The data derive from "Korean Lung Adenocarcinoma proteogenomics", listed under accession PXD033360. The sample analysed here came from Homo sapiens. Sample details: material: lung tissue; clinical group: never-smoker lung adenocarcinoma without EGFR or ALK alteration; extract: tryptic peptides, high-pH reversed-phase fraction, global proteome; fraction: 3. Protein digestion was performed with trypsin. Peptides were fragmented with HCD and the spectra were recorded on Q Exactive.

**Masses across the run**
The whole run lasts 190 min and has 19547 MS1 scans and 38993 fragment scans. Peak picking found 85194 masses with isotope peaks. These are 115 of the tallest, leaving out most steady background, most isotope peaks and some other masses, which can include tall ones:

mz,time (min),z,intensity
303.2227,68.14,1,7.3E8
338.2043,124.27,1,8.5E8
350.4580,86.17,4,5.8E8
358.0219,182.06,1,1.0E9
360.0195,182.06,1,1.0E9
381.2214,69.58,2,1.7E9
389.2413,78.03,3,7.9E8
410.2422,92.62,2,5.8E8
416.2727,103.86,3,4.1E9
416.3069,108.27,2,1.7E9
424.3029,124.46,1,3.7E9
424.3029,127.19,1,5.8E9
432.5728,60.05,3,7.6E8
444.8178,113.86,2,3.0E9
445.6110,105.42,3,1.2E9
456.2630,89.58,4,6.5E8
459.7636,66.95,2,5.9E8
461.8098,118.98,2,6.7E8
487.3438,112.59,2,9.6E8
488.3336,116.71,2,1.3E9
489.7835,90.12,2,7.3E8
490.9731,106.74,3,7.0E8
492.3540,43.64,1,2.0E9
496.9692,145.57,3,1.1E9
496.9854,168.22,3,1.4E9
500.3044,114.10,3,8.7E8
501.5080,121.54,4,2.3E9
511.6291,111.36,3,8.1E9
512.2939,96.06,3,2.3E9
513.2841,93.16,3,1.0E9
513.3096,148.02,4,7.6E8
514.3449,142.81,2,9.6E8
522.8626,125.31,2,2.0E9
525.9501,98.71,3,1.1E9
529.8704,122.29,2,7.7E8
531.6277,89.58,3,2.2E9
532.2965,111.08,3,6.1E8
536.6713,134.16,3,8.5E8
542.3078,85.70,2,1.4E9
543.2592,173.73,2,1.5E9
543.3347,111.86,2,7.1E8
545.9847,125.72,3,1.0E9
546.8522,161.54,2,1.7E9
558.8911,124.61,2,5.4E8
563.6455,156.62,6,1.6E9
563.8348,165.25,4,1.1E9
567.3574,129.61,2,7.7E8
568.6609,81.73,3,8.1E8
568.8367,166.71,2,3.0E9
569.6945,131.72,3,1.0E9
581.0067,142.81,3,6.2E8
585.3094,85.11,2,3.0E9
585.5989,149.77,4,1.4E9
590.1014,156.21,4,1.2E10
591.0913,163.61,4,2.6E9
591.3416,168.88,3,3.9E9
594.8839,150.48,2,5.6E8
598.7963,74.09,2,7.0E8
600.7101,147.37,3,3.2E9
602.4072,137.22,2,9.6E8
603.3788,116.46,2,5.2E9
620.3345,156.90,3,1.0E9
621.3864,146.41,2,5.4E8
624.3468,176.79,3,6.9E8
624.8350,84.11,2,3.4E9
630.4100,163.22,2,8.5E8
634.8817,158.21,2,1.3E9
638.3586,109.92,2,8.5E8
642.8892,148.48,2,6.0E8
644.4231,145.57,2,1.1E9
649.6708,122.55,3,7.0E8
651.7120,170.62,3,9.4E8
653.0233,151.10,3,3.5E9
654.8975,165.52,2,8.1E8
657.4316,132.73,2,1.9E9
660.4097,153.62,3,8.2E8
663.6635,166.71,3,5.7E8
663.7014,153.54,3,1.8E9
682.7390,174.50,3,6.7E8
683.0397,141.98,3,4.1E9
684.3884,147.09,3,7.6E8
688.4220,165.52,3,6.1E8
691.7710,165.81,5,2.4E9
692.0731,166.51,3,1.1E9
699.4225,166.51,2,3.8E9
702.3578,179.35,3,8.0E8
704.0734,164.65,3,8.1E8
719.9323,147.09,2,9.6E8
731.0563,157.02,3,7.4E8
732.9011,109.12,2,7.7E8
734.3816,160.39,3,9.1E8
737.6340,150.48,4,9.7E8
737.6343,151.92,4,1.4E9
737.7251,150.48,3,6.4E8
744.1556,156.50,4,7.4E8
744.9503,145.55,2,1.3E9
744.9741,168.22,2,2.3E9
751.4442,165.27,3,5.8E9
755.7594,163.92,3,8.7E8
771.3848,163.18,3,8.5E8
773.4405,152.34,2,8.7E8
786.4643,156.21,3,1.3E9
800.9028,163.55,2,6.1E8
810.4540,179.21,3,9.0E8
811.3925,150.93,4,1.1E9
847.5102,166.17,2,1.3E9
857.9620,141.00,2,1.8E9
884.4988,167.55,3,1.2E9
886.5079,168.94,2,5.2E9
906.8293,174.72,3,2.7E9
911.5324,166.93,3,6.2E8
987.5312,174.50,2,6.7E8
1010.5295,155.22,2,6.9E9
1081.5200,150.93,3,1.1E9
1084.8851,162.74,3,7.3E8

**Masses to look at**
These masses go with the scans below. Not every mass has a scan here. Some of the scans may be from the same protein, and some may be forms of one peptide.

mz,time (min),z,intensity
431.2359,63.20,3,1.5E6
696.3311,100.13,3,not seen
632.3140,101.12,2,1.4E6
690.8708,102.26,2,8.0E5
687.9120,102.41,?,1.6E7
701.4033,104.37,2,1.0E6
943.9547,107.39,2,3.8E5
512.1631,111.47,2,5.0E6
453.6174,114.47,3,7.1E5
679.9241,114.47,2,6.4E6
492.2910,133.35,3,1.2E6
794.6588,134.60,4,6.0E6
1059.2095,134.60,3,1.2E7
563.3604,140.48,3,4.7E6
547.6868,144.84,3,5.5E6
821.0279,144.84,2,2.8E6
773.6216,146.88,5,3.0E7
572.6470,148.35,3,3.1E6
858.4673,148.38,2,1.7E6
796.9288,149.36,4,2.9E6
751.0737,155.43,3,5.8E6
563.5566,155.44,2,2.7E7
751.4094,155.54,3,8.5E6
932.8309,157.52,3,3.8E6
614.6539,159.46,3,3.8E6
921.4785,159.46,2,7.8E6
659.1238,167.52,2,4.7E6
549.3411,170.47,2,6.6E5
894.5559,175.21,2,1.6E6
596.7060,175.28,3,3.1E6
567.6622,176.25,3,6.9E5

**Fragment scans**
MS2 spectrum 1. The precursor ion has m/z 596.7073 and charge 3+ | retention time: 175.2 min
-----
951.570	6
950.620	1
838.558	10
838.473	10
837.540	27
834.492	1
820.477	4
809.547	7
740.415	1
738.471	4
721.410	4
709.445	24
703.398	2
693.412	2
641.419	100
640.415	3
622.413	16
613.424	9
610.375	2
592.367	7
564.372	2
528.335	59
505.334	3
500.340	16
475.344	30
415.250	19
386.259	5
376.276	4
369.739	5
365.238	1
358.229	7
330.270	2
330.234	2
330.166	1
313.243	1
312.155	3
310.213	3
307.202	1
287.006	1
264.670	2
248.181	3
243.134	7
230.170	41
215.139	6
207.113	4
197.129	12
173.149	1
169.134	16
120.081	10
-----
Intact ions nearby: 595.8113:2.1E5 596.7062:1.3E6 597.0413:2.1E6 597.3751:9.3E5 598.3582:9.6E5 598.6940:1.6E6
Fragment ions: 475.34 y2+, 622.41 y3+, 709.45 y4+, 951.57 y6+, 358.23 b1+, 415.25 b2+, 528.34 b3+, 641.42 b4+, 738.47 b5+, 837.54 b6+, 950.62 b7+, 820.48 y5-H2O+, 330.23 a1+, 500.34 a3+, 613.42 a4+, 809.55 a6+, 169.13 internal PV-CO, 197.13 internal PV, 215.14 internal LE-CO, 243.13 internal LE, 310.21 internal LPV, 312.16 internal LES-H2O, 330.17 internal LES, 505.33 internal FK(+229.16), 592.37 internal SFK(+229.16), 721.41 internal ESFK(+229.16), 120.08 imm. F, 230.17 cleaved tag
Candidate sequences:
1) (+229.16)-QGLLPVLESFK(+229.16)V [99%]

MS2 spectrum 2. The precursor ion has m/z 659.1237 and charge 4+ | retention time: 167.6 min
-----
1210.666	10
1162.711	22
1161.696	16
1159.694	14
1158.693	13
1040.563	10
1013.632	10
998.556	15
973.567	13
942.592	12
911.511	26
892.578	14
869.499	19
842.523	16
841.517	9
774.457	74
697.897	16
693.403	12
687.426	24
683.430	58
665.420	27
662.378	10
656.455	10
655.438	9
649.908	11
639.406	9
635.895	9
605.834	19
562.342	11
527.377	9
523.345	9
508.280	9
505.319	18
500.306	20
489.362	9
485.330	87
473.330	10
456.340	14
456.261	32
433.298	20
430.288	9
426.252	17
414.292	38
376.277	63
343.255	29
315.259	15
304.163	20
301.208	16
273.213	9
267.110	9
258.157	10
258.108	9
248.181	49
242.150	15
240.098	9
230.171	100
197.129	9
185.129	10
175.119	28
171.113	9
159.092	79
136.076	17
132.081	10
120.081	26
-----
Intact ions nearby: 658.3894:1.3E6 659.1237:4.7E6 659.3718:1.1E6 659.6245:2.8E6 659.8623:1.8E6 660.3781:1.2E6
Fragment ions: 376.28 y1+, 687.43 y4+, 774.46 y5+, 911.51 y6+, 456.26 y6++, 1040.56 y7+, 1210.67 y9+, 605.83 y9++, 662.38 y10++, 697.90 y11++, 301.21 b1+, 414.29 b2+, 485.33 b3+, 683.43 b5+, 998.56 b7+, 665.42 b5-H2O+, 273.21 a1+, 655.44 a5+, 171.11 internal LG, 185.13 internal LA, 240.10 internal EQ-H2O, 242.15 internal QL, 258.11 internal EQ, 267.11 internal EH, 159.09 imm. W, 230.17 cleaved tag
Candidate sequences:
1) (+229.16)-ALAPTWEQLALGLEHSE(-18.01)TVK(+229.16) [60%]
2) (+229.16)-ALAPTWEQLALGLEHSET(-18.01)VK(+229.16) [20%]
3) (+229.16)-ALAPTWEQLALGLEHS(-18.01)ETVK(+229.16) [10%]
The doubt is over which residue is modified.

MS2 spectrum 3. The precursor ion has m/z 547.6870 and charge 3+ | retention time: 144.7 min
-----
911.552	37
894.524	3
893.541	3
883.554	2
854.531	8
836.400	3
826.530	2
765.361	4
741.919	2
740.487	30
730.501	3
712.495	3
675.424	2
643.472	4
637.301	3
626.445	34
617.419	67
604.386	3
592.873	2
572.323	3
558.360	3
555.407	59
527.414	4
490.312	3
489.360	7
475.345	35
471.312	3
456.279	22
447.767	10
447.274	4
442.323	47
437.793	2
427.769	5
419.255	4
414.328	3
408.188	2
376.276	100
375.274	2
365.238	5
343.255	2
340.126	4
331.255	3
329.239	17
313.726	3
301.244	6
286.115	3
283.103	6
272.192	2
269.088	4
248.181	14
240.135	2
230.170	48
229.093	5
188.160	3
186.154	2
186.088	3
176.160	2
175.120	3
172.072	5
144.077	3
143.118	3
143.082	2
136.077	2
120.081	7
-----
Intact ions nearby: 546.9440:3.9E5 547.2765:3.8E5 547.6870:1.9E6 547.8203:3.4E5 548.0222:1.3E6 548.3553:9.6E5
Fragment ions: 376.28 y1+, 475.35 y2+, 617.42 y4+, 730.50 y5+, 329.24 b1+, 442.32 b2+, 555.41 b3+, 626.45 b4+, 740.49 b5+, 854.53 b6+, 911.55 b7+, 893.54 b7-H2O+, 894.52 b7-NH3+, 301.24 a1+, 414.33 a2+, 527.41 a3+, 712.50 a5+, 826.53 a6+, 883.55 a7+, 143.08 internal AA, 144.08 internal NG-CO, 172.07 internal NG, 186.09 internal AN, 229.09 internal NN, 286.12 internal NNG, 230.17 cleaved tag
Candidate sequences:
1) (+229.16)-VLIANNGIAAVK(+229.16) [99%]

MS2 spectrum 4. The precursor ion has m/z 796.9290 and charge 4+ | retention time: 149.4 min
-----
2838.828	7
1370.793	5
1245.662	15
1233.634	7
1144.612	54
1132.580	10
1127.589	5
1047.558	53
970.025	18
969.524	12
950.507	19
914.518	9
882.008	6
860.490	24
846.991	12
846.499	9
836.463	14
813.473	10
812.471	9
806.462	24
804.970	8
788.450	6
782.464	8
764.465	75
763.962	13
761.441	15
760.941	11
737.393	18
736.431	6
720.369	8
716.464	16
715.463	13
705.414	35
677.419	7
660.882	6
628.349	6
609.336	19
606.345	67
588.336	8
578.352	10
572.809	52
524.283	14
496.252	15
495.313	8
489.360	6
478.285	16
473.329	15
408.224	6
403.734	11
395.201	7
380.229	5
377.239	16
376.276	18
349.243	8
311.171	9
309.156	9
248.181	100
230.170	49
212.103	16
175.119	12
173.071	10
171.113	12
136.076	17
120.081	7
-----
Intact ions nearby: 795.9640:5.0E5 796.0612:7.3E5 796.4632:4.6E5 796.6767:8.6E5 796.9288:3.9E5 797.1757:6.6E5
Fragment ions: no ion series assigned
Candidate sequences: no peptide assigned

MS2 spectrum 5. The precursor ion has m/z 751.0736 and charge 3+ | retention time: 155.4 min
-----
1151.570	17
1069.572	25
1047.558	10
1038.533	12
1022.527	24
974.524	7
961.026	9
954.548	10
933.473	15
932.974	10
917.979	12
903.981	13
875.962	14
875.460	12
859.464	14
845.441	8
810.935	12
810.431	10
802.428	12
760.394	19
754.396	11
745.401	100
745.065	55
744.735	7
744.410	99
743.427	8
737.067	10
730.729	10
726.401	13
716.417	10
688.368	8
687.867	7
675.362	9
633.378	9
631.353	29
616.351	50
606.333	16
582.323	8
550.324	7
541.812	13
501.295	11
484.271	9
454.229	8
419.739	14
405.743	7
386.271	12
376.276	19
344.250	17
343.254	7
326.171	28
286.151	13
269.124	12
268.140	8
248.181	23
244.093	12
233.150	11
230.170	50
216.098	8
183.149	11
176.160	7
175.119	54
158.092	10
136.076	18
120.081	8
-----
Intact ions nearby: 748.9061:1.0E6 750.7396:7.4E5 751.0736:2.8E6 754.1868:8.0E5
Fragment ions: 175.12 y1+, 631.35 y5+, 760.39 y6+, 859.46 y7+, 1022.53 y8+, 1151.57 y9+, 754.40 y12++, 875.46 y14++, 932.97 y15++, 386.27 b1+, 501.30 b2+, 743.43 b4+, 550.32 b7++, 810.43 b11++, 917.98 b13++, 974.52 b14++, 158.09 y1-NH3+, 286.15 y2-NH3+, 484.27 b2-NH3+, 726.40 b4-NH3+, 541.81 b7-NH3++, 606.33 b8-NH3++, 687.87 b9-NH3++, 845.44 b12-NH3++, 744.74 p-H2O+++, 745.07 p-NH3+++, 216.10 internal SQ, 136.08 imm. Y, 230.17 cleaved tag, 688.37 b9-NH3++ isotope, 745.40 p-NH3+++ isotope, 810.94 b11++ isotope, 875.96 y14++ isotope, 933.47 y15++ isotope
Candidate sequences:
1) (+229.16)-RDLESLREYVESQLQR with an M+1 precursor [99%]

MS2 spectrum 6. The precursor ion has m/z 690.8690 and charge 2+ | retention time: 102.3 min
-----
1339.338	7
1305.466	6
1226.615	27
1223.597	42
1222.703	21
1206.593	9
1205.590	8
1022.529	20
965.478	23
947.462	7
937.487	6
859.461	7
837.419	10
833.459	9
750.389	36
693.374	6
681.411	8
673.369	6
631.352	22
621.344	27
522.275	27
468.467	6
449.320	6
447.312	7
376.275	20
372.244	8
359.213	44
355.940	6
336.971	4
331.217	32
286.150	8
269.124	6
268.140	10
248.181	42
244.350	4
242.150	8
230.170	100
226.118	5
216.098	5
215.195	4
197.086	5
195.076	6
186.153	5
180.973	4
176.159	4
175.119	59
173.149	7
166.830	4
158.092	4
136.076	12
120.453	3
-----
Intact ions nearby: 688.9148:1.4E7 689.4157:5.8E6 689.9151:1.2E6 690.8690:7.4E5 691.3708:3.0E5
Fragment ions: 175.12 y1+, 631.35 y5+, 859.46 y7+, 1022.53 y8+, 359.21 b1+, 522.28 b2+, 621.34 b3+, 750.39 b4+, 837.42 b5+, 965.48 b6+, 158.09 y1-NH3+, 286.15 y2-NH3+, 947.46 b6-H2O+, 331.22 a1+, 937.49 a6+, 216.10 internal SQ, 242.15 internal QL, 136.08 imm. Y, 230.17 cleaved tag
Candidate sequences:
1) (+229.16)-EYVESQLQR [99%]

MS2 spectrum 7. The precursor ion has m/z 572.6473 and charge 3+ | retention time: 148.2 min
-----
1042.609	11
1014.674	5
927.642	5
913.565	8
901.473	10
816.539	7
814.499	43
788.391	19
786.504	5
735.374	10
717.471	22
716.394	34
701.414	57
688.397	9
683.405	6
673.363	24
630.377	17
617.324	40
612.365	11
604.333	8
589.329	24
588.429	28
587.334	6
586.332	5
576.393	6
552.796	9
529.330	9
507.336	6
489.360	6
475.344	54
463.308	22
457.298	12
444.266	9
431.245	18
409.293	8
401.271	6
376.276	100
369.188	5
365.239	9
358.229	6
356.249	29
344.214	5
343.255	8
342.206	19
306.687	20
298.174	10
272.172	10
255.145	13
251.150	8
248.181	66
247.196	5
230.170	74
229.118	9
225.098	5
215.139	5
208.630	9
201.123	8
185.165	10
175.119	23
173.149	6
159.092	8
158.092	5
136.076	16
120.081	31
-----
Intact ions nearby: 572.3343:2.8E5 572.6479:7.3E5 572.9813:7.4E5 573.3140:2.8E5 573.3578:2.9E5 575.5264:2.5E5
Fragment ions: 175.12 y1+, 272.17 y2+, 586.33 y5+, 673.36 y6+, 788.39 y7+, 901.47 y8+, 344.21 b2+, 431.25 b3+, 617.32 b4+, 716.39 b5+, 158.09 y1-NH3+, 255.15 y2-NH3+, 369.19 y3-NH3+, 589.33 a4+, 688.40 a5+, 159.09 imm. W, 230.17 cleaved tag
Candidate sequences:
1) (+229.16)-GGSWVVIDSSINPR [99%]

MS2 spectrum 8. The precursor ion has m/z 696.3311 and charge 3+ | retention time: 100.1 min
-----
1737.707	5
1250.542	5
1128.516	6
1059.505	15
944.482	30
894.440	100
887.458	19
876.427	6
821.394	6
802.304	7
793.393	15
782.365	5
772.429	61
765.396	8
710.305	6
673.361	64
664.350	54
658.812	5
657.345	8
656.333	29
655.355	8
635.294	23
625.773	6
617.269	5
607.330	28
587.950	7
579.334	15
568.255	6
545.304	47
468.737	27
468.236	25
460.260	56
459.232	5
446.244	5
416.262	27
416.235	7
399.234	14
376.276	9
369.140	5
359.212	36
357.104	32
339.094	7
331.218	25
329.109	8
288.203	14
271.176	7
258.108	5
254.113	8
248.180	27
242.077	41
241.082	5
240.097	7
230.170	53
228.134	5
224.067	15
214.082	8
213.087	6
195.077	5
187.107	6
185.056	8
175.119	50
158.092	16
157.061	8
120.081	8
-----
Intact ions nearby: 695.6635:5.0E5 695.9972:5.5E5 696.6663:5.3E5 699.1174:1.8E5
Fragment ions: 175.12 y1+, 288.20 y2+, 416.26 y3+, 545.30 y4+, 673.36 y5+, 772.43 y6+, 887.46 y7+, 944.48 y8+, 1059.51 y9+, 359.21 b1+, 460.26 b2+, 607.33 b3+, 664.35 b4+, 793.39 b5+, 158.09 y1-NH3+, 271.18 y2-NH3+, 399.23 y3-NH3+, 655.36 y5-H2O+, 656.33 y5-NH3+, 1128.52 y10-H2O+, 876.43 b6-CH4SO+, 1250.54 b10-CH4SO+, 331.22 a1+, 579.33 a3+, 765.40 a5+, 228.13 internal VQ, 240.10 internal QE-H2O, 258.11 internal QE, 120.08 imm. F, 230.17 cleaved tag
Candidate sequences:
1) (+229.16)-ETFGEM(+15.99)SDGDVQEQLR with an M+1 precursor [90%]

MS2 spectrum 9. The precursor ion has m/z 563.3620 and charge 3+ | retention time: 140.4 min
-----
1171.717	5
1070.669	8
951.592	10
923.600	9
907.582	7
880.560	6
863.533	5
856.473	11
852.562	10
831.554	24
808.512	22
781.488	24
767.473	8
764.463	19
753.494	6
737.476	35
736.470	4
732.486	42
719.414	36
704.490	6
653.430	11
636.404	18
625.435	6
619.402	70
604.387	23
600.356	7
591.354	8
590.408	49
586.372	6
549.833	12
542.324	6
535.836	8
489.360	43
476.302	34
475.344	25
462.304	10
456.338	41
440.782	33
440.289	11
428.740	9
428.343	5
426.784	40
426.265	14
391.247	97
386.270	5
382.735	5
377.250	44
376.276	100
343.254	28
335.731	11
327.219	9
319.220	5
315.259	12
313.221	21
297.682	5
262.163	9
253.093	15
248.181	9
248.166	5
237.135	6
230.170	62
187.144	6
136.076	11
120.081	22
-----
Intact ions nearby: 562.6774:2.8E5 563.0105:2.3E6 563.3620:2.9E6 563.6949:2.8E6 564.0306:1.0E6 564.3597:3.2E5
Fragment ions: 376.28 y1+, 489.36 y2+, 590.41 y3+, 737.48 y4+, 808.51 y5+, 907.58 y6+, 386.27 b1+, 653.43 b4+, 327.22 b4++, 781.49 b5+, 391.25 b5++, 880.56 b6+, 440.78 b6++, 951.59 b7+, 476.30 b7++, 549.83 b8++, 600.36 b9++, 426.27 b2-NH3+, 262.16 b3-NH3++, 636.40 b4-NH3+, 764.46 b5-NH3+, 382.74 b5-NH3++, 863.53 b6-NH3+, 591.35 b9-H2O++, 625.44 a4+, 753.49 a5+, 852.56 a6+, 923.60 a7+, 120.08 imm. F, 230.17 cleaved tag
Candidate sequences:
1) (+229.16)-RGPLQVAFTIK(+229.16) [90%]
Further peaks fit a co-eluting peptide: (+229.16)-IIYIVHDEVK(+229.16), 3+, precursor 563.01. Ions: 456.34 b2+, 475.34 y2+, 604.39 y3+, 619.40 b3+, 719.41 y4+, 732.49 b4+, 831.55 b5+, 856.47 y5+

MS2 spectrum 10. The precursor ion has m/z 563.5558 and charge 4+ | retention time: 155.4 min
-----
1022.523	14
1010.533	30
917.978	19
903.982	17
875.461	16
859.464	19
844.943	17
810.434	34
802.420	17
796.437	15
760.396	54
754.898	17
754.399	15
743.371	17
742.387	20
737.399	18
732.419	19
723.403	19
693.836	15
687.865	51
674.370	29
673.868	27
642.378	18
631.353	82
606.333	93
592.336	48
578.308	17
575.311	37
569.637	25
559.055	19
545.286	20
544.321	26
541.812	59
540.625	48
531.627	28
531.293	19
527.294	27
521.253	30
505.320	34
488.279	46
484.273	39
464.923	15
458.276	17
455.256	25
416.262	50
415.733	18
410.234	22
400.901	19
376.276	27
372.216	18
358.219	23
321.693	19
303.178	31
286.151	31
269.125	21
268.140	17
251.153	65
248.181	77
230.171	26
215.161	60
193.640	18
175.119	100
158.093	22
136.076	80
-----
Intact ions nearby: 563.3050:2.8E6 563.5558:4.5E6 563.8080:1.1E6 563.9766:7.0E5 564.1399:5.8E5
Fragment ions: 175.12 y1+, 303.18 y2+, 416.26 y3+, 544.32 y4+, 631.35 y5+, 760.40 y6+, 859.46 y7+, 1022.52 y8+, 754.40 y12++, 875.46 y14++, 193.64 b1++, 251.15 b2++, 372.22 b4++, 415.73 b5++, 410.23 b8+++, 810.43 b11++, 540.63 b11+++, 569.64 b12+++, 917.98 b13++, 158.09 y1-NH3+, 286.15 y2-NH3+, 527.29 y4-NH3+, 742.39 y6-H2O+, 743.37 y6-NH3+, 484.27 b2-NH3+, 541.81 b7-NH3++, 606.33 b8-NH3++, 687.87 b9-NH3++, 737.40 b10-NH3++, 844.94 b12-H2O++, 559.06 p-NH3++++, 136.08 imm. Y, 230.17 cleaved tag, 754.90 y12++ isotope
Candidate sequences:
1) (+229.16)-RDLESLREYVESQLQR with an M+1 precursor [99%]

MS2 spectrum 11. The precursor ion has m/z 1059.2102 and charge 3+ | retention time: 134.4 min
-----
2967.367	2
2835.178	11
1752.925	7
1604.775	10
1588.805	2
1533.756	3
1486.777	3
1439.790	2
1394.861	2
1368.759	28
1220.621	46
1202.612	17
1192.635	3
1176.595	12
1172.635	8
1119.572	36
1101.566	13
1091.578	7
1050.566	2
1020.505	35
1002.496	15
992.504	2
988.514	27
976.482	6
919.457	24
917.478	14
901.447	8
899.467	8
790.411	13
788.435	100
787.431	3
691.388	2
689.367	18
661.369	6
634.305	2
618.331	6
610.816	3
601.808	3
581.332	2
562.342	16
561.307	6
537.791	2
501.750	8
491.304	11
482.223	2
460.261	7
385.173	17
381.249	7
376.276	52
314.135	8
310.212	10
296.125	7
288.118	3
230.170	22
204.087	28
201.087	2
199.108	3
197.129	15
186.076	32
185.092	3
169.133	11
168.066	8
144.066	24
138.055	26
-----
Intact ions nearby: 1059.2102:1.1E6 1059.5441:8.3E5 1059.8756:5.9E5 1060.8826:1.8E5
Fragment ions: 376.28 y1+, 491.30 y2+, 562.34 y3+, 691.39 y4+, 788.44 y5+, 917.48 y6+, 988.51 y7+, 1172.64 y9+, 1368.76 y11+, 1439.79 y12+, 1752.93 y15+, 460.26 b2+, 561.31 b3+, 618.33 b4+, 689.37 b5+, 790.41 b6+, 919.46 b7+, 1020.51 b8+, 1119.57 b9+, 1220.62 b10+, 1533.76 b13+, 1604.78 b14+, 899.47 y6-H2O+, 901.45 b7-H2O+, 1002.50 b8-H2O+, 1101.57 b9-H2O+, 1202.61 b10-H2O+, 661.37 a5+, 992.50 a8+, 1091.58 a9+, 138.06 ox HexNAc fragment, 144.07 ox HexNAc fragment, 168.07 ox HexNAc-2H2O, 186.08 ox HexNAc-H2O, 204.09 ox HexNAc, 1486.78 Y0++, 169.13 internal PV-CO, 185.09 internal PS, 197.13 internal PV, 199.11 internal TP, 201.09 internal EA, 288.12 internal ETG, 296.13 internal PSE-H2O, 310.21 internal PVL, 314.14 internal PSE, 381.25 internal APVL, 385.17 internal PSEA, 482.22 internal PSEAP, 581.33 internal PVLAAE, 230.17 cleaved tag
Candidate sequences:
1) (+229.16)-TETGATETVTPSEAPVLAAEPEADK(+229.16) and O-linked sugar of composition HexNAc1 (+203.079 Da), position not fixed by the fragments [90%]

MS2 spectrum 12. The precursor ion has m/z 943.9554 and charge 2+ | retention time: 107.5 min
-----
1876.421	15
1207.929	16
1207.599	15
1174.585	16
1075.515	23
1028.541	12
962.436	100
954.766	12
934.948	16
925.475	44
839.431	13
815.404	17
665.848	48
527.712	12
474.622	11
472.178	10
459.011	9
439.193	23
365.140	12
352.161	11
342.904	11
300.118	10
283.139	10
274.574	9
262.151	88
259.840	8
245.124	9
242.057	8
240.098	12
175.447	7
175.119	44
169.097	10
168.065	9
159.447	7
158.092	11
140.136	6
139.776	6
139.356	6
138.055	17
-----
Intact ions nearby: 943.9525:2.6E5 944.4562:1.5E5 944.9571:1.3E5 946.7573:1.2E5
Fragment ions: 175.12 y1+, 262.15 y2+, 962.44 y9+, 1075.52 y10+, 1174.59 y11+, 665.85 y12++, 815.40 y15++, 925.48 b8+, 1207.60 b11+, 158.09 y1-NH3+, 245.12 y2-NH3+, 240.10 b2-H2O+, 934.95 p-H2O++, 169.10 internal PA, 283.14 internal PAN, 300.12 internal PSD
Candidate sequences:
1) (+42.01)-TNPSDRVLPANSMAESR [99%]

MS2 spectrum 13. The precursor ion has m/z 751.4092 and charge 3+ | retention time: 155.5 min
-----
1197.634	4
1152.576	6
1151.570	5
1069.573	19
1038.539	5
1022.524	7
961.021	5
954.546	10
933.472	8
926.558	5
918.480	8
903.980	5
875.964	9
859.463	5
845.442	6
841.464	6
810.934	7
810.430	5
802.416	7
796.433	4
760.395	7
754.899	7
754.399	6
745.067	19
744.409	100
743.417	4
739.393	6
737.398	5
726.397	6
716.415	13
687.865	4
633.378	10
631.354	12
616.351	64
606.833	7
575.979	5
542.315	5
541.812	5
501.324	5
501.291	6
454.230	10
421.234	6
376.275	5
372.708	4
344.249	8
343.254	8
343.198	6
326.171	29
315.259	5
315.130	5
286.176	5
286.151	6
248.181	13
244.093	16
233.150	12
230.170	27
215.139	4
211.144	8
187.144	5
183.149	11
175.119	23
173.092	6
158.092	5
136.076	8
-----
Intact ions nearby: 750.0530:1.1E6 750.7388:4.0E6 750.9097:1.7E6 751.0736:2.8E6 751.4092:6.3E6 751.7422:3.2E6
Fragment ions: 175.12 y1+, 631.35 y5+, 760.40 y6+, 859.46 y7+, 1022.52 y8+, 1151.57 y9+, 754.40 y12++, 501.29 b2+, 743.42 b4+, 810.43 b11++, 1038.54 b15++, 158.09 y1-NH3+, 286.15 y2-NH3+, 841.46 y7-H2O+, 421.23 y7-H2O++, 726.40 b4-NH3+, 541.81 b7-NH3++, 687.87 b9-NH3++, 737.40 b10-NH3++, 845.44 b12-NH3++, 745.07 p-NH3+++, 136.08 imm. Y, 230.17 cleaved tag, 542.32 b7-NH3++ isotope, 754.90 y12++ isotope, 810.93 b11++ isotope, 1152.58 y9+ isotope
Candidate sequences:
1) (+229.16)-RDLESLREYVESQLQR with an M+2 precursor [99%]

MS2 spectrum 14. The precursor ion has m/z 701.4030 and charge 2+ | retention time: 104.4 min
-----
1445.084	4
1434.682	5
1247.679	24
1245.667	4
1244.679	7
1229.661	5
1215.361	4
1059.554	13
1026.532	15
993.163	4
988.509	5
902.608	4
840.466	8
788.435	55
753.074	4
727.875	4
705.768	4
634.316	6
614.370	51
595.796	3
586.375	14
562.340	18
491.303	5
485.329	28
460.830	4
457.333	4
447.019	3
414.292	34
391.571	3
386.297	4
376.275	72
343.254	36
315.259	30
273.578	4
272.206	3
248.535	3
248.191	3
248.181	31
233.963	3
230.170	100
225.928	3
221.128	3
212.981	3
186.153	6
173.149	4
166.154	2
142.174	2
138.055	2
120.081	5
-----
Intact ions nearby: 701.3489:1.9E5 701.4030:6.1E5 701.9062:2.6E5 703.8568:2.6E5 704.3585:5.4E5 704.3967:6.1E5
Fragment ions: 376.28 y1+, 491.30 y2+, 562.34 y3+, 788.44 y5+, 988.51 y7+, 1059.55 y8+, 343.25 b1+, 414.29 b2+, 485.33 b3+, 614.37 b4+, 840.47 b6+, 1026.53 b8+, 315.26 a1+, 386.30 a2+, 457.33 a3+, 586.38 a4+, 230.17 cleaved tag
Candidate sequences:
1) (+229.16)-LAAEPEADK(+229.16) [99%]

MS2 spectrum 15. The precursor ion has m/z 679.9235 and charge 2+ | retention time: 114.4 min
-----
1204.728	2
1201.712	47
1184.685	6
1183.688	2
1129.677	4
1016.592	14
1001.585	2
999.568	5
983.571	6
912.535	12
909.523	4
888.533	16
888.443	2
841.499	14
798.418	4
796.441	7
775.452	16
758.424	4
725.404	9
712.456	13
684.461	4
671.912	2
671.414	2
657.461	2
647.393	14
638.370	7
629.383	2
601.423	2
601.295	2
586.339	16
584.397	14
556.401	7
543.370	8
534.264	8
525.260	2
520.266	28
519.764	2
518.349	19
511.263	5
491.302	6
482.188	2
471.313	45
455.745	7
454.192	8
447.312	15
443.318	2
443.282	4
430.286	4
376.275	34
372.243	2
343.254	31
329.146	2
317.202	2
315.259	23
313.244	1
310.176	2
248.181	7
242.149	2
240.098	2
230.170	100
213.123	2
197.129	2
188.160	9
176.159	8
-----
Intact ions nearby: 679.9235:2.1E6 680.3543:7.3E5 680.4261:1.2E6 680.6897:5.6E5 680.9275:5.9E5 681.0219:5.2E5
Fragment ions: 376.28 y1+, 447.31 y2+, 518.35 y3+, 647.39 y4+, 775.45 y5+, 888.53 y6+, 1016.59 y7+, 343.25 b1+, 471.31 b2+, 584.40 b3+, 712.46 b4+, 841.50 b5+, 912.54 b6+, 983.57 b7+, 430.29 y2-NH3+, 629.38 y4-H2O+, 758.42 y5-NH3+, 999.57 y7-NH3+, 315.26 a1+, 443.32 a2+, 556.40 a3+, 684.46 a4+, 671.41 p-NH3++, 242.15 internal QI, 329.15 internal QEA, 230.17 cleaved tag, 671.91 p-NH3++ isotope
Candidate sequences:
1) (+229.16)-IQIQEAAK(+229.16) [99%]

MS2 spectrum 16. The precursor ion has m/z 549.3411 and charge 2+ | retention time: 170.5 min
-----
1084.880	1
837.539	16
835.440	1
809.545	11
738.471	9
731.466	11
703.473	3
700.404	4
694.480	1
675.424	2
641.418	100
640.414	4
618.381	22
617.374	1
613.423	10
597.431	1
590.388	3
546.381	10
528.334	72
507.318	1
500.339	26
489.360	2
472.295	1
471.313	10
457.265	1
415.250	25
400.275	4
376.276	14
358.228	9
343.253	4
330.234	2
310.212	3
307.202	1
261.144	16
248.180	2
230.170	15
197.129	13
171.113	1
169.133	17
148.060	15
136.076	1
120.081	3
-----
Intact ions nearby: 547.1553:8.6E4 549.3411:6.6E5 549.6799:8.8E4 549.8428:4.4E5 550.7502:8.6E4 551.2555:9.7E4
Relative to scan 1, the neutral mass is about 690.43 Da lighter. The peaks in common include that scan's b1+, b2+, b3+, b4+, b5+ and b6+. Shifted by that mass: that scan's y6+ to 261.14 (y2+ here).
Fragment ions: 148.06 y1+, 261.14 y2+, 457.27 y4+, 358.23 b1+, 415.25 b2+, 528.33 b3+, 641.42 b4+, 738.47 b5+, 837.54 b6+, 330.23 a1+, 500.34 a3+, 613.42 a4+, 809.55 a6+, 169.13 internal PV-CO, 171.11 internal GL, 197.13 internal PV, 310.21 internal LPV, 230.17 cleaved tag
Candidate sequences:
1) (+229.16)-QGLLPVLE [99%]

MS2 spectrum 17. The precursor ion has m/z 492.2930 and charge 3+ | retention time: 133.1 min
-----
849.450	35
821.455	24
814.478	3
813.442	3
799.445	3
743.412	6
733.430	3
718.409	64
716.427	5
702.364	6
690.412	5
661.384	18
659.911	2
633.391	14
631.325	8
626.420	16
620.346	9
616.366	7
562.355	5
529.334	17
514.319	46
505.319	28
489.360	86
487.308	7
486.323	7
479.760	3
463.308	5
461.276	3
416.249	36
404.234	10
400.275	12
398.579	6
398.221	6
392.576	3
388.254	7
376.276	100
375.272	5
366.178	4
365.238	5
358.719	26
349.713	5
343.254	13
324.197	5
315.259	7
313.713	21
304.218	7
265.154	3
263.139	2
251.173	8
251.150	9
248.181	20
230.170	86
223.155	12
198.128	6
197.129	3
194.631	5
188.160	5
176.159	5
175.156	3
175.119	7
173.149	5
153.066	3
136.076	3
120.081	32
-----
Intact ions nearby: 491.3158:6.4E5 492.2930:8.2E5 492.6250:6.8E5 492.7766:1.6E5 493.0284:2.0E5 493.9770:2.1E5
Fragment ions: 376.28 y1+, 489.36 y2+, 626.42 y3+, 313.71 y3++, 814.48 y5+, 343.25 b1+, 400.28 b2+, 514.32 b3+, 661.38 b4+, 718.41 b5+, 849.45 b6+, 315.26 a1+, 486.32 a3+, 633.39 a4+, 690.41 a5+, 821.46 a6+, 223.16 internal HL-CO, 251.15 internal HL, 120.08 imm. F, 230.17 cleaved tag
Candidate sequences:
1) (+229.16)-IGNFGMHLK(+229.16) [99%]

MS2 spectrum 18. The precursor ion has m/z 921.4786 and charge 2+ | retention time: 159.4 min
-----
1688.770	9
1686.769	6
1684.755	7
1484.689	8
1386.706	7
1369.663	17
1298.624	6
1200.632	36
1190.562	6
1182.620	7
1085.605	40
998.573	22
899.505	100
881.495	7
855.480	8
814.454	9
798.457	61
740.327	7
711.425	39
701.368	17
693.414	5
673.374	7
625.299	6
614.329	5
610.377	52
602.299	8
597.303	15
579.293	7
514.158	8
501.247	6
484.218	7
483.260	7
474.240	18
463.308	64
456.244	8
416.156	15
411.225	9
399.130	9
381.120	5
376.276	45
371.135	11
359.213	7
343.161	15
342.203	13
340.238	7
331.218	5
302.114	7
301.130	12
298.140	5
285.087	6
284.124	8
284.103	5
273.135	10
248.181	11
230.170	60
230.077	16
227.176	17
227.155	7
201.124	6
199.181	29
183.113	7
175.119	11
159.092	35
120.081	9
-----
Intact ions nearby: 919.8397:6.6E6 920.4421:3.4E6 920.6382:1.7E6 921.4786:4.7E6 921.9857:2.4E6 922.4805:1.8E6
Fragment ions: 376.28 y1+, 463.31 y2+, 610.38 y3+, 711.43 y4+, 798.46 y5+, 899.51 y6+, 998.57 y7+, 1085.61 y8+, 1200.63 y9+, 1386.71 y10+, 227.18 b2+, 342.20 b3+, 456.24 b4+, 693.41 y4-H2O+, 881.50 y6-H2O+, 1182.62 y9-H2O+, 625.30 b5-NH3+, 740.33 b6-NH3+, 199.18 a2+, 183.11 internal VT-H2O, 201.12 internal VT, 230.08 internal DN, 273.14 internal NW-CO, 301.13 internal NW, 302.11 internal WD, 343.16 internal LDN, 416.16 internal DNW, 120.08 imm. F, 159.09 imm. W, 230.17 cleaved tag
Candidate sequences:
1) LLDNWDSVTSTFSK(+229.16) [99%]

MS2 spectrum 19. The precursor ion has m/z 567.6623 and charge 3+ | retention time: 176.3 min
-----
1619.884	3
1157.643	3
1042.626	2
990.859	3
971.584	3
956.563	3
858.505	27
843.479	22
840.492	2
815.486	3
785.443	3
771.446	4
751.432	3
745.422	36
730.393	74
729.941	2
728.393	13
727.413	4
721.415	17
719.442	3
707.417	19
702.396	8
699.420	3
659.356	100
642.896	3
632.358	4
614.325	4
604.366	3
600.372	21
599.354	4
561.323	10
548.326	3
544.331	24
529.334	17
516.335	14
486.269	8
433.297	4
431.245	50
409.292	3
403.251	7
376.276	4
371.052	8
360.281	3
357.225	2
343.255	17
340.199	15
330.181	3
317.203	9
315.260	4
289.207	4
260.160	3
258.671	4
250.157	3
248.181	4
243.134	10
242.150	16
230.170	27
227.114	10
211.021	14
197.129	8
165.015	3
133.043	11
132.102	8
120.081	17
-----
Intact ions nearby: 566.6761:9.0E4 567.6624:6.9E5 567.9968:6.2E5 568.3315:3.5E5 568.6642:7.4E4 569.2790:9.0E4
Fragment ions: 132.10 y1+, 260.16 y2+, 745.42 y6+, 858.51 y7+, 971.58 y8+, 1042.63 y9+, 1157.64 y10+, 317.20 b1+, 431.25 b2+, 544.33 b3+, 659.36 b4+, 730.39 b5+, 843.48 b6+, 956.56 b7+, 721.42 b11++, 785.44 b12++, 242.15 y2-H2O+, 243.13 y2-NH3+, 727.41 y6-H2O+, 728.39 y6-NH3+, 840.49 y7-H2O+, 289.21 a1+, 403.25 a2+, 516.34 a3+, 702.40 a5+, 815.49 a6+, 357.23 internal LSR, 486.27 internal SRLE, 230.17 cleaved tag
Candidate sequences:
1) (+229.16)-SNIDALLSRLEQI [99%]

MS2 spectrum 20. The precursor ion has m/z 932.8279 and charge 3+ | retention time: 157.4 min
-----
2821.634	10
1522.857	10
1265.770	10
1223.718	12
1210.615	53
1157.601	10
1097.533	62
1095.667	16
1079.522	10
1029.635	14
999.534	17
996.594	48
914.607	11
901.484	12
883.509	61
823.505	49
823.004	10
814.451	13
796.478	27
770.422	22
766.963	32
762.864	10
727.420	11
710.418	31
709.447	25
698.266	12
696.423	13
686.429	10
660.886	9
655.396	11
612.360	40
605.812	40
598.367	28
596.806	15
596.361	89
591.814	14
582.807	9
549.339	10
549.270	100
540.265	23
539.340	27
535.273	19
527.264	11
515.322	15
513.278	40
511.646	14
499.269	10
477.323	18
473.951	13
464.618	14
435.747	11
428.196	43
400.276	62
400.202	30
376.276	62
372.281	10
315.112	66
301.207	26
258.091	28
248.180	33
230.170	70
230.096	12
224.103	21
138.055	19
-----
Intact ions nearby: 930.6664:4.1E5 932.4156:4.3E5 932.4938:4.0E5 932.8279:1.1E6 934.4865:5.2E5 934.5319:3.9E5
Fragment ions: 376.28 y1+, 539.34 y2+, 596.36 y3+, 709.45 y4+, 796.48 y5+, 883.51 y6+, 996.59 y7+, 1095.67 y8+, 1265.77 y10+, 1522.86 y12+, 301.21 b1+, 400.28 b2+, 655.40 b5+, 770.42 b6+, 1097.53 b9-CH4SO+, 1210.62 b10-CH4SO+, 372.28 a2+, 315.11 internal PC(+57.02)G, 428.20 internal LPC(+57.02)G, 527.26 internal PC(+57.02)GLV, 230.17 cleaved tag
Candidate sequences:
1) (+229.16)-AVPTGDM(+15.99)EDLPC(+57.02)GLVLSSIGYK(+229.16) [99%]

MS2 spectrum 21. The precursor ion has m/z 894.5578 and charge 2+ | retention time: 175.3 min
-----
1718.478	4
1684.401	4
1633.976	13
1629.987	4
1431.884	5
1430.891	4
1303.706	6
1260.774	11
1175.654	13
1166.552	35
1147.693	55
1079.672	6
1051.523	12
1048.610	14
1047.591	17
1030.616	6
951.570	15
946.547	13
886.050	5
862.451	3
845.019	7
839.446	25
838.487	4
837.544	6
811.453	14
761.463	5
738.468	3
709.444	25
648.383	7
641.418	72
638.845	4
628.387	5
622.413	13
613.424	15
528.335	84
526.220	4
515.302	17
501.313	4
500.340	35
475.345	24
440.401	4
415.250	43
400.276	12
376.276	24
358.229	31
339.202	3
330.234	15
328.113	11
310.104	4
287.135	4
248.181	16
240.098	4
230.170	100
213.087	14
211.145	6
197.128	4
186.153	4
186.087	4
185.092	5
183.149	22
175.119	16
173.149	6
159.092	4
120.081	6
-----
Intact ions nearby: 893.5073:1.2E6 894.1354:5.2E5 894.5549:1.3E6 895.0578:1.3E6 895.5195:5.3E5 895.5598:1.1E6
Same neutral mass as scan 1, in a different charge state and at about the same time. Shared peaks include that scan's b3+, b4+, b5+, b6+, y2+, y3+, y4+ and y6+.
Fragment ions: 475.35 y2+, 622.41 y3+, 709.44 y4+, 838.49 y5+, 951.57 y6+, 1147.69 y8+, 1260.77 y9+, 1430.89 y11+, 358.23 b1+, 415.25 b2+, 528.34 b3+, 641.42 b4+, 738.47 b5+, 837.54 b6+, 1079.67 b8+, 330.23 a1+, 500.34 a3+, 613.42 a4+, 886.05 p-NH3++, 183.15 internal LP-CO, 197.13 internal PV, 211.15 internal LP, 120.08 imm. F, 230.17 cleaved tag, 1431.88 y11+ isotope
Candidate sequences:
1) (+229.16)-QGLLPVLESFK(+229.16)V [99%]

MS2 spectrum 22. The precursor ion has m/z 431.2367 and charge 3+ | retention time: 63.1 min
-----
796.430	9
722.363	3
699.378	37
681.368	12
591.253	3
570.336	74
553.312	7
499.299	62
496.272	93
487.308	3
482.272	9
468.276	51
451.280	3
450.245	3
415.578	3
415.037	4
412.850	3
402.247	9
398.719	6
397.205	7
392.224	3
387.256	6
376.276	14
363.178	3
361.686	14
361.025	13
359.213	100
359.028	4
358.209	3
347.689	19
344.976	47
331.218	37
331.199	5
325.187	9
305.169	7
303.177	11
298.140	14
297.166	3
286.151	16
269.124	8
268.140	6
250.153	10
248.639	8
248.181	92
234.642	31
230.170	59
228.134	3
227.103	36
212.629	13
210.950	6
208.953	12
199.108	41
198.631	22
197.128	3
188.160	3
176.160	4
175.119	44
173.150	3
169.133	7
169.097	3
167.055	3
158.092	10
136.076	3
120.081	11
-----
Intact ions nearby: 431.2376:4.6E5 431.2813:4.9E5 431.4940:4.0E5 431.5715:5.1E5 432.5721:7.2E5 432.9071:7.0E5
Fragment ions: 175.12 y1+, 303.18 y2+, 402.25 y3+, 499.30 y4+, 250.15 y4++, 570.34 y5+, 699.38 y6+, 796.43 y7+, 398.72 y7++, 359.21 b1+, 496.27 b2+, 248.64 b2++, 297.17 b3++, 722.36 b4+, 361.69 b4++, 397.21 b5++, 158.09 y1-NH3+, 286.15 y2-NH3+, 482.27 y4-NH3+, 553.31 y5-NH3+, 681.37 y6-H2O+, 331.22 a1+, 468.28 a2+, 169.10 internal AP, 169.13 internal PV-CO, 197.13 internal PV, 199.11 internal PE-CO, 227.10 internal PE, 228.13 internal VQ, 298.14 internal PEA, 325.19 internal PVQ, 230.17 cleaved tag
Candidate sequences:
1) (+229.16)-EHPEAPVQR [99%]

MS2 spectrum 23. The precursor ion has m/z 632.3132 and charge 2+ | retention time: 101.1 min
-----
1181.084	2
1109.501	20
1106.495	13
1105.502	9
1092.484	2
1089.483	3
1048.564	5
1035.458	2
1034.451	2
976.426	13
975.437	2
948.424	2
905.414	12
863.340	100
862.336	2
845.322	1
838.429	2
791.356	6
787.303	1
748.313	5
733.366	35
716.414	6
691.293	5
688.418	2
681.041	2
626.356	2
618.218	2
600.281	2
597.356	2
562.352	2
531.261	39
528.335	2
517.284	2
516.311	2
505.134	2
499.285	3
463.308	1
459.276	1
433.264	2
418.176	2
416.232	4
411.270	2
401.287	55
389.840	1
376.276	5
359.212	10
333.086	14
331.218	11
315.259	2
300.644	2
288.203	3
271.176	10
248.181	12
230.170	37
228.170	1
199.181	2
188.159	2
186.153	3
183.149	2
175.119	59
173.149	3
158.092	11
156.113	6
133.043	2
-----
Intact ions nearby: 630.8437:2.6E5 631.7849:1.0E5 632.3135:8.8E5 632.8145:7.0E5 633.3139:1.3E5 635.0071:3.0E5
Fragment ions: 175.12 y1+, 288.20 y2+, 401.29 y3+, 516.31 y4+, 733.37 y6+, 905.41 y8+, 359.21 b1+, 416.23 b2+, 531.26 b3+, 691.29 b4+, 748.31 b5+, 863.34 b6+, 976.43 b7+, 158.09 y1-NH3+, 271.18 y2-NH3+, 499.29 y4-NH3+, 845.32 b6-H2O+, 331.22 a1+, 948.42 a7+, 333.09 internal GDC(+57.02), 133.04 imm. C(cam), 230.17 cleaved tag
Candidate sequences:
1) (+229.16)-EGDC(+57.02)GDILR [99%]

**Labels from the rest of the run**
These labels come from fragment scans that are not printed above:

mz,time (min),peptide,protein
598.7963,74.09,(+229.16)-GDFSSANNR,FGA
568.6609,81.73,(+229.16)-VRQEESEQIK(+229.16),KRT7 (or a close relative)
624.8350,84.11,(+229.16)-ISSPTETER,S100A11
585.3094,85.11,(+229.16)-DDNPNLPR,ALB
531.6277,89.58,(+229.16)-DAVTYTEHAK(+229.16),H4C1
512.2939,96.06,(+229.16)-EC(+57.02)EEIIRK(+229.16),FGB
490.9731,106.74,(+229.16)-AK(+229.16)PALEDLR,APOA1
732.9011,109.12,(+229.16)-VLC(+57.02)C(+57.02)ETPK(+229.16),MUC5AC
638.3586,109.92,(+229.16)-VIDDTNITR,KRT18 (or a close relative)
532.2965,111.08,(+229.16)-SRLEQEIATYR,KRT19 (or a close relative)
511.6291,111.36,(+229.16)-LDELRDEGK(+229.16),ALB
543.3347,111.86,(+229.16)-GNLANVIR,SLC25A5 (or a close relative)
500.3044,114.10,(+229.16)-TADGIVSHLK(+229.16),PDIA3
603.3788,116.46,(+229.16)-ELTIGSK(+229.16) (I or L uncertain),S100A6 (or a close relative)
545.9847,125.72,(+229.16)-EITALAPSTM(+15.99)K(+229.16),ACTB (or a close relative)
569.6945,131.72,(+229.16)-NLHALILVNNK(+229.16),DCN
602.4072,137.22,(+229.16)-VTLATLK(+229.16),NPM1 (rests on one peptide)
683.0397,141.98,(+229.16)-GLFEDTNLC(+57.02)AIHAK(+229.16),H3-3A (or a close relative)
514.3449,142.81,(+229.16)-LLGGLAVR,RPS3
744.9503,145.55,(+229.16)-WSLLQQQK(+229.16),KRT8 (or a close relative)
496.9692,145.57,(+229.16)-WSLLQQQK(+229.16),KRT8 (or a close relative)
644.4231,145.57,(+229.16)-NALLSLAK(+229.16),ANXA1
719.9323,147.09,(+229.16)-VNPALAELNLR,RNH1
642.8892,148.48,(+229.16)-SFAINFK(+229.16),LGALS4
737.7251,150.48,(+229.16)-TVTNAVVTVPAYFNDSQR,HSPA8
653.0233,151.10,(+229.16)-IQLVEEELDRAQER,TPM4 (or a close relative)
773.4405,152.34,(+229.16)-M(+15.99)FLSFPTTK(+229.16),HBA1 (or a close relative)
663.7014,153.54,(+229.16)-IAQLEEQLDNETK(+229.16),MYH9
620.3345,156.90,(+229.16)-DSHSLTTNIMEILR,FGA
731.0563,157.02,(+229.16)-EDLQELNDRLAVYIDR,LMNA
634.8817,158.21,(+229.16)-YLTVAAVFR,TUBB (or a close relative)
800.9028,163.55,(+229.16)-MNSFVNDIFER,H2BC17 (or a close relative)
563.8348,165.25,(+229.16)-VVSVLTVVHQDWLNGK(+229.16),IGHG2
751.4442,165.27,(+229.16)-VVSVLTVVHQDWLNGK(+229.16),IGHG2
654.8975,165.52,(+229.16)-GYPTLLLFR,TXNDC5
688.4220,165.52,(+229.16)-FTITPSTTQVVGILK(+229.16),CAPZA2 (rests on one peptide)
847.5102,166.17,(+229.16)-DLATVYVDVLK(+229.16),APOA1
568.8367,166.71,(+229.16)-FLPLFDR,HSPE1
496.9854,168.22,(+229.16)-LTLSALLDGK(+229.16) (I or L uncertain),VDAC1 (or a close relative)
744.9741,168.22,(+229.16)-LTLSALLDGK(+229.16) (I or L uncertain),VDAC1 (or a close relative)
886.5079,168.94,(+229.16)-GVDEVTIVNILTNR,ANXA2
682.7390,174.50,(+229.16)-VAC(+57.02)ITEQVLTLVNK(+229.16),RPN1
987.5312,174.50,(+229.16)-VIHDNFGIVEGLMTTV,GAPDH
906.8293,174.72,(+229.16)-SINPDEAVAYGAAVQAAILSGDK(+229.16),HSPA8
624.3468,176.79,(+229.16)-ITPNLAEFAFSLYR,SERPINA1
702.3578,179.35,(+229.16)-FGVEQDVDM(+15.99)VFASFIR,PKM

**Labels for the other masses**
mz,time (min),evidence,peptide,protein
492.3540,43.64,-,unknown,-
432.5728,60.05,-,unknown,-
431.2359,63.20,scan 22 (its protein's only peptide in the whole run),(+229.16)-EHPEAPVQR,TMEM237 (rests on one peptide)
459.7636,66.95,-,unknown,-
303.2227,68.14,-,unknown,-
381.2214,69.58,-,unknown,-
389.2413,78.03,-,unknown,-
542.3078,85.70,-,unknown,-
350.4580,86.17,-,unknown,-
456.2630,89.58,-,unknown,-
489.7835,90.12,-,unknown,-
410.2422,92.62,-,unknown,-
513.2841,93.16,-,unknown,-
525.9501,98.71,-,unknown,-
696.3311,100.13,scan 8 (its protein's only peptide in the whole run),(+229.16)-ETFGEM(+15.99)SDGDVQEQLR with an M+1 precursor,MXRA7 (rests on one peptide)
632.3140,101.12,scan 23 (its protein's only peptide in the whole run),(+229.16)-EGDC(+57.02)GDILR,SAT2 (rests on one peptide)
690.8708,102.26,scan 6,(+229.16)-EYVESQLQR,TXNDC5
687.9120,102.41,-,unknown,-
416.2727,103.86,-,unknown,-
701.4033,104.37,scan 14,(+229.16)-LAAEPEADK(+229.16),TXNDC5
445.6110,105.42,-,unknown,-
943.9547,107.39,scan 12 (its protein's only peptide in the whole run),(+42.01)-TNPSDRVLPANSMAESR,ATP2B4 (rests on one peptide)
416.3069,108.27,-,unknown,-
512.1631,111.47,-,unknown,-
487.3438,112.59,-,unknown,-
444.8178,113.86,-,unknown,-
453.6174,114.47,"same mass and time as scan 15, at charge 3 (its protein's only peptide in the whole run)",(+229.16)-IQIQEAAK(+229.16),SPOCK2 (rests on one peptide)
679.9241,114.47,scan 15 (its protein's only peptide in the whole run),(+229.16)-IQIQEAAK(+229.16),SPOCK2 (rests on one peptide)
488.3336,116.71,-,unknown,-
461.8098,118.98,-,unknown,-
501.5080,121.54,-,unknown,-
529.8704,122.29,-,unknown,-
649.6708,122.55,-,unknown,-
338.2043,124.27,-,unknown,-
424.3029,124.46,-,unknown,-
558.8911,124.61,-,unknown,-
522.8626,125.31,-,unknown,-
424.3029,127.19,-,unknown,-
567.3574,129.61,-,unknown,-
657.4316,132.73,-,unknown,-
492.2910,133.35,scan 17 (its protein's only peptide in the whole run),(+229.16)-IGNFGMHLK(+229.16),TRAF6 (rests on one peptide)
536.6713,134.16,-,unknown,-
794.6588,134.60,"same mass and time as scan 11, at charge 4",(+229.16)-TETGATETVTPSEAPVLAAEPEADK(+229.16) with O-linked sugar of composition HexNAc1 (+203.079 Da); the site is not settled,TXNDC5
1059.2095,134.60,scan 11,(+229.16)-TETGATETVTPSEAPVLAAEPEADK(+229.16) with O-linked sugar of composition HexNAc1 (+203.079 Da); the site is not settled,TXNDC5
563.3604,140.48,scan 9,(+229.16)-RGPLQVAFTIK(+229.16),FDXR
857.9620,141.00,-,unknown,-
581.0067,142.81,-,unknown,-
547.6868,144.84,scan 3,(+229.16)-VLIANNGIAAVK(+229.16),ACACA (or a close relative)
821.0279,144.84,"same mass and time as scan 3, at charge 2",(+229.16)-VLIANNGIAAVK(+229.16),ACACA (or a close relative)
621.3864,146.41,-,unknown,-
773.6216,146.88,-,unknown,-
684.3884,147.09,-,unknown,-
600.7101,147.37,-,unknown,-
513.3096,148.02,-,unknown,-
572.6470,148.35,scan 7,(+229.16)-GGSWVVIDSSINPR,ACACA
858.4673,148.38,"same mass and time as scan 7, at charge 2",(+229.16)-GGSWVVIDSSINPR,ACACA
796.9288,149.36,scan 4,unknown,-
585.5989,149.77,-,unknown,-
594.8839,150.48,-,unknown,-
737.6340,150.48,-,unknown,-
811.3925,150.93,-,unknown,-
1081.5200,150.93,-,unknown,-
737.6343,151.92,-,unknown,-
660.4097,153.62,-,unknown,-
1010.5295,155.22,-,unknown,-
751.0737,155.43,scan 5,(+229.16)-RDLESLREYVESQLQR with an M+1 precursor,TXNDC5
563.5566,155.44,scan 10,(+229.16)-RDLESLREYVESQLQR with an M+1 precursor,TXNDC5
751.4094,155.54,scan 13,(+229.16)-RDLESLREYVESQLQR with an M+2 precursor,TXNDC5
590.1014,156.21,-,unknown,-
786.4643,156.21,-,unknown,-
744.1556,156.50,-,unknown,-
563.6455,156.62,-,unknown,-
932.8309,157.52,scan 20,(+229.16)-AVPTGDM(+15.99)EDLPC(+57.02)GLVLSSIGYK(+229.16),FDXR
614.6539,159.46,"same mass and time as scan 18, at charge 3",LLDNWDSVTSTFSK(+229.16),APOA1
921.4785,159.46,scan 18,LLDNWDSVTSTFSK(+229.16),APOA1
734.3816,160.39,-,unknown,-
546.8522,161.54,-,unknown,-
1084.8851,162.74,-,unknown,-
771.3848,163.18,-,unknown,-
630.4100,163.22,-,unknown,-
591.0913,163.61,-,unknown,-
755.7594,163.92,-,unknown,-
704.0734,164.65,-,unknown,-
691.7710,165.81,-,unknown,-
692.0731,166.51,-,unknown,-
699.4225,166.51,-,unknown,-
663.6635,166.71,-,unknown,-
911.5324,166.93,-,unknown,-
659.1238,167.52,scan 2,(+229.16)-ALAPTWEQLALGLEHSE(-18.01)TVK(+229.16) (site uncertain),TXNDC5
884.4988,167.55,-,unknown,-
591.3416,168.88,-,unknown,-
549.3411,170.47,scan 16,(+229.16)-QGLLPVLE,APOA1
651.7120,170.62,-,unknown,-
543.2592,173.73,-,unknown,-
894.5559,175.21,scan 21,(+229.16)-QGLLPVLESFK(+229.16)V,APOA1
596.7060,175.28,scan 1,(+229.16)-QGLLPVLESFK(+229.16)V,APOA1
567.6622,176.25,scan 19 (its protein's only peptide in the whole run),(+229.16)-SNIDALLSRLEQI,RALY (rests on one peptide)
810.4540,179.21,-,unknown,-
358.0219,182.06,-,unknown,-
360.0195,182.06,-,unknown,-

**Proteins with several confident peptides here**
- Scans 1, 16, 18 and 21: 3 peptides of Apolipoprotein A-I (APOA1, P02647). These scans cover residues 70-83 and 240-251 of its 267 residues.
- Scans 2, 5, 6, 10, 11, 13 and 14: 5 peptides of Thioredoxin domain-containing protein 5 (TXNDC5, Q8NBS9). These scans cover residues 222-241 and 281-321 of its 432 residues.
- Scans 3 and 7: 2 peptides of Acetyl-CoA carboxylase 1 (ACACA, Q13085). These scans cover residues 121-132 and 2090-2103 of its 2346 residues. 1 of the peptides could also come from a close relative.
- Scans 9 and 20: 2 peptides of NADPH:adrenodoxin oxidoreductase, mitochondrial (FDXR, P22570). These scans cover residues 229-239 and 342-363 of its 491 residues.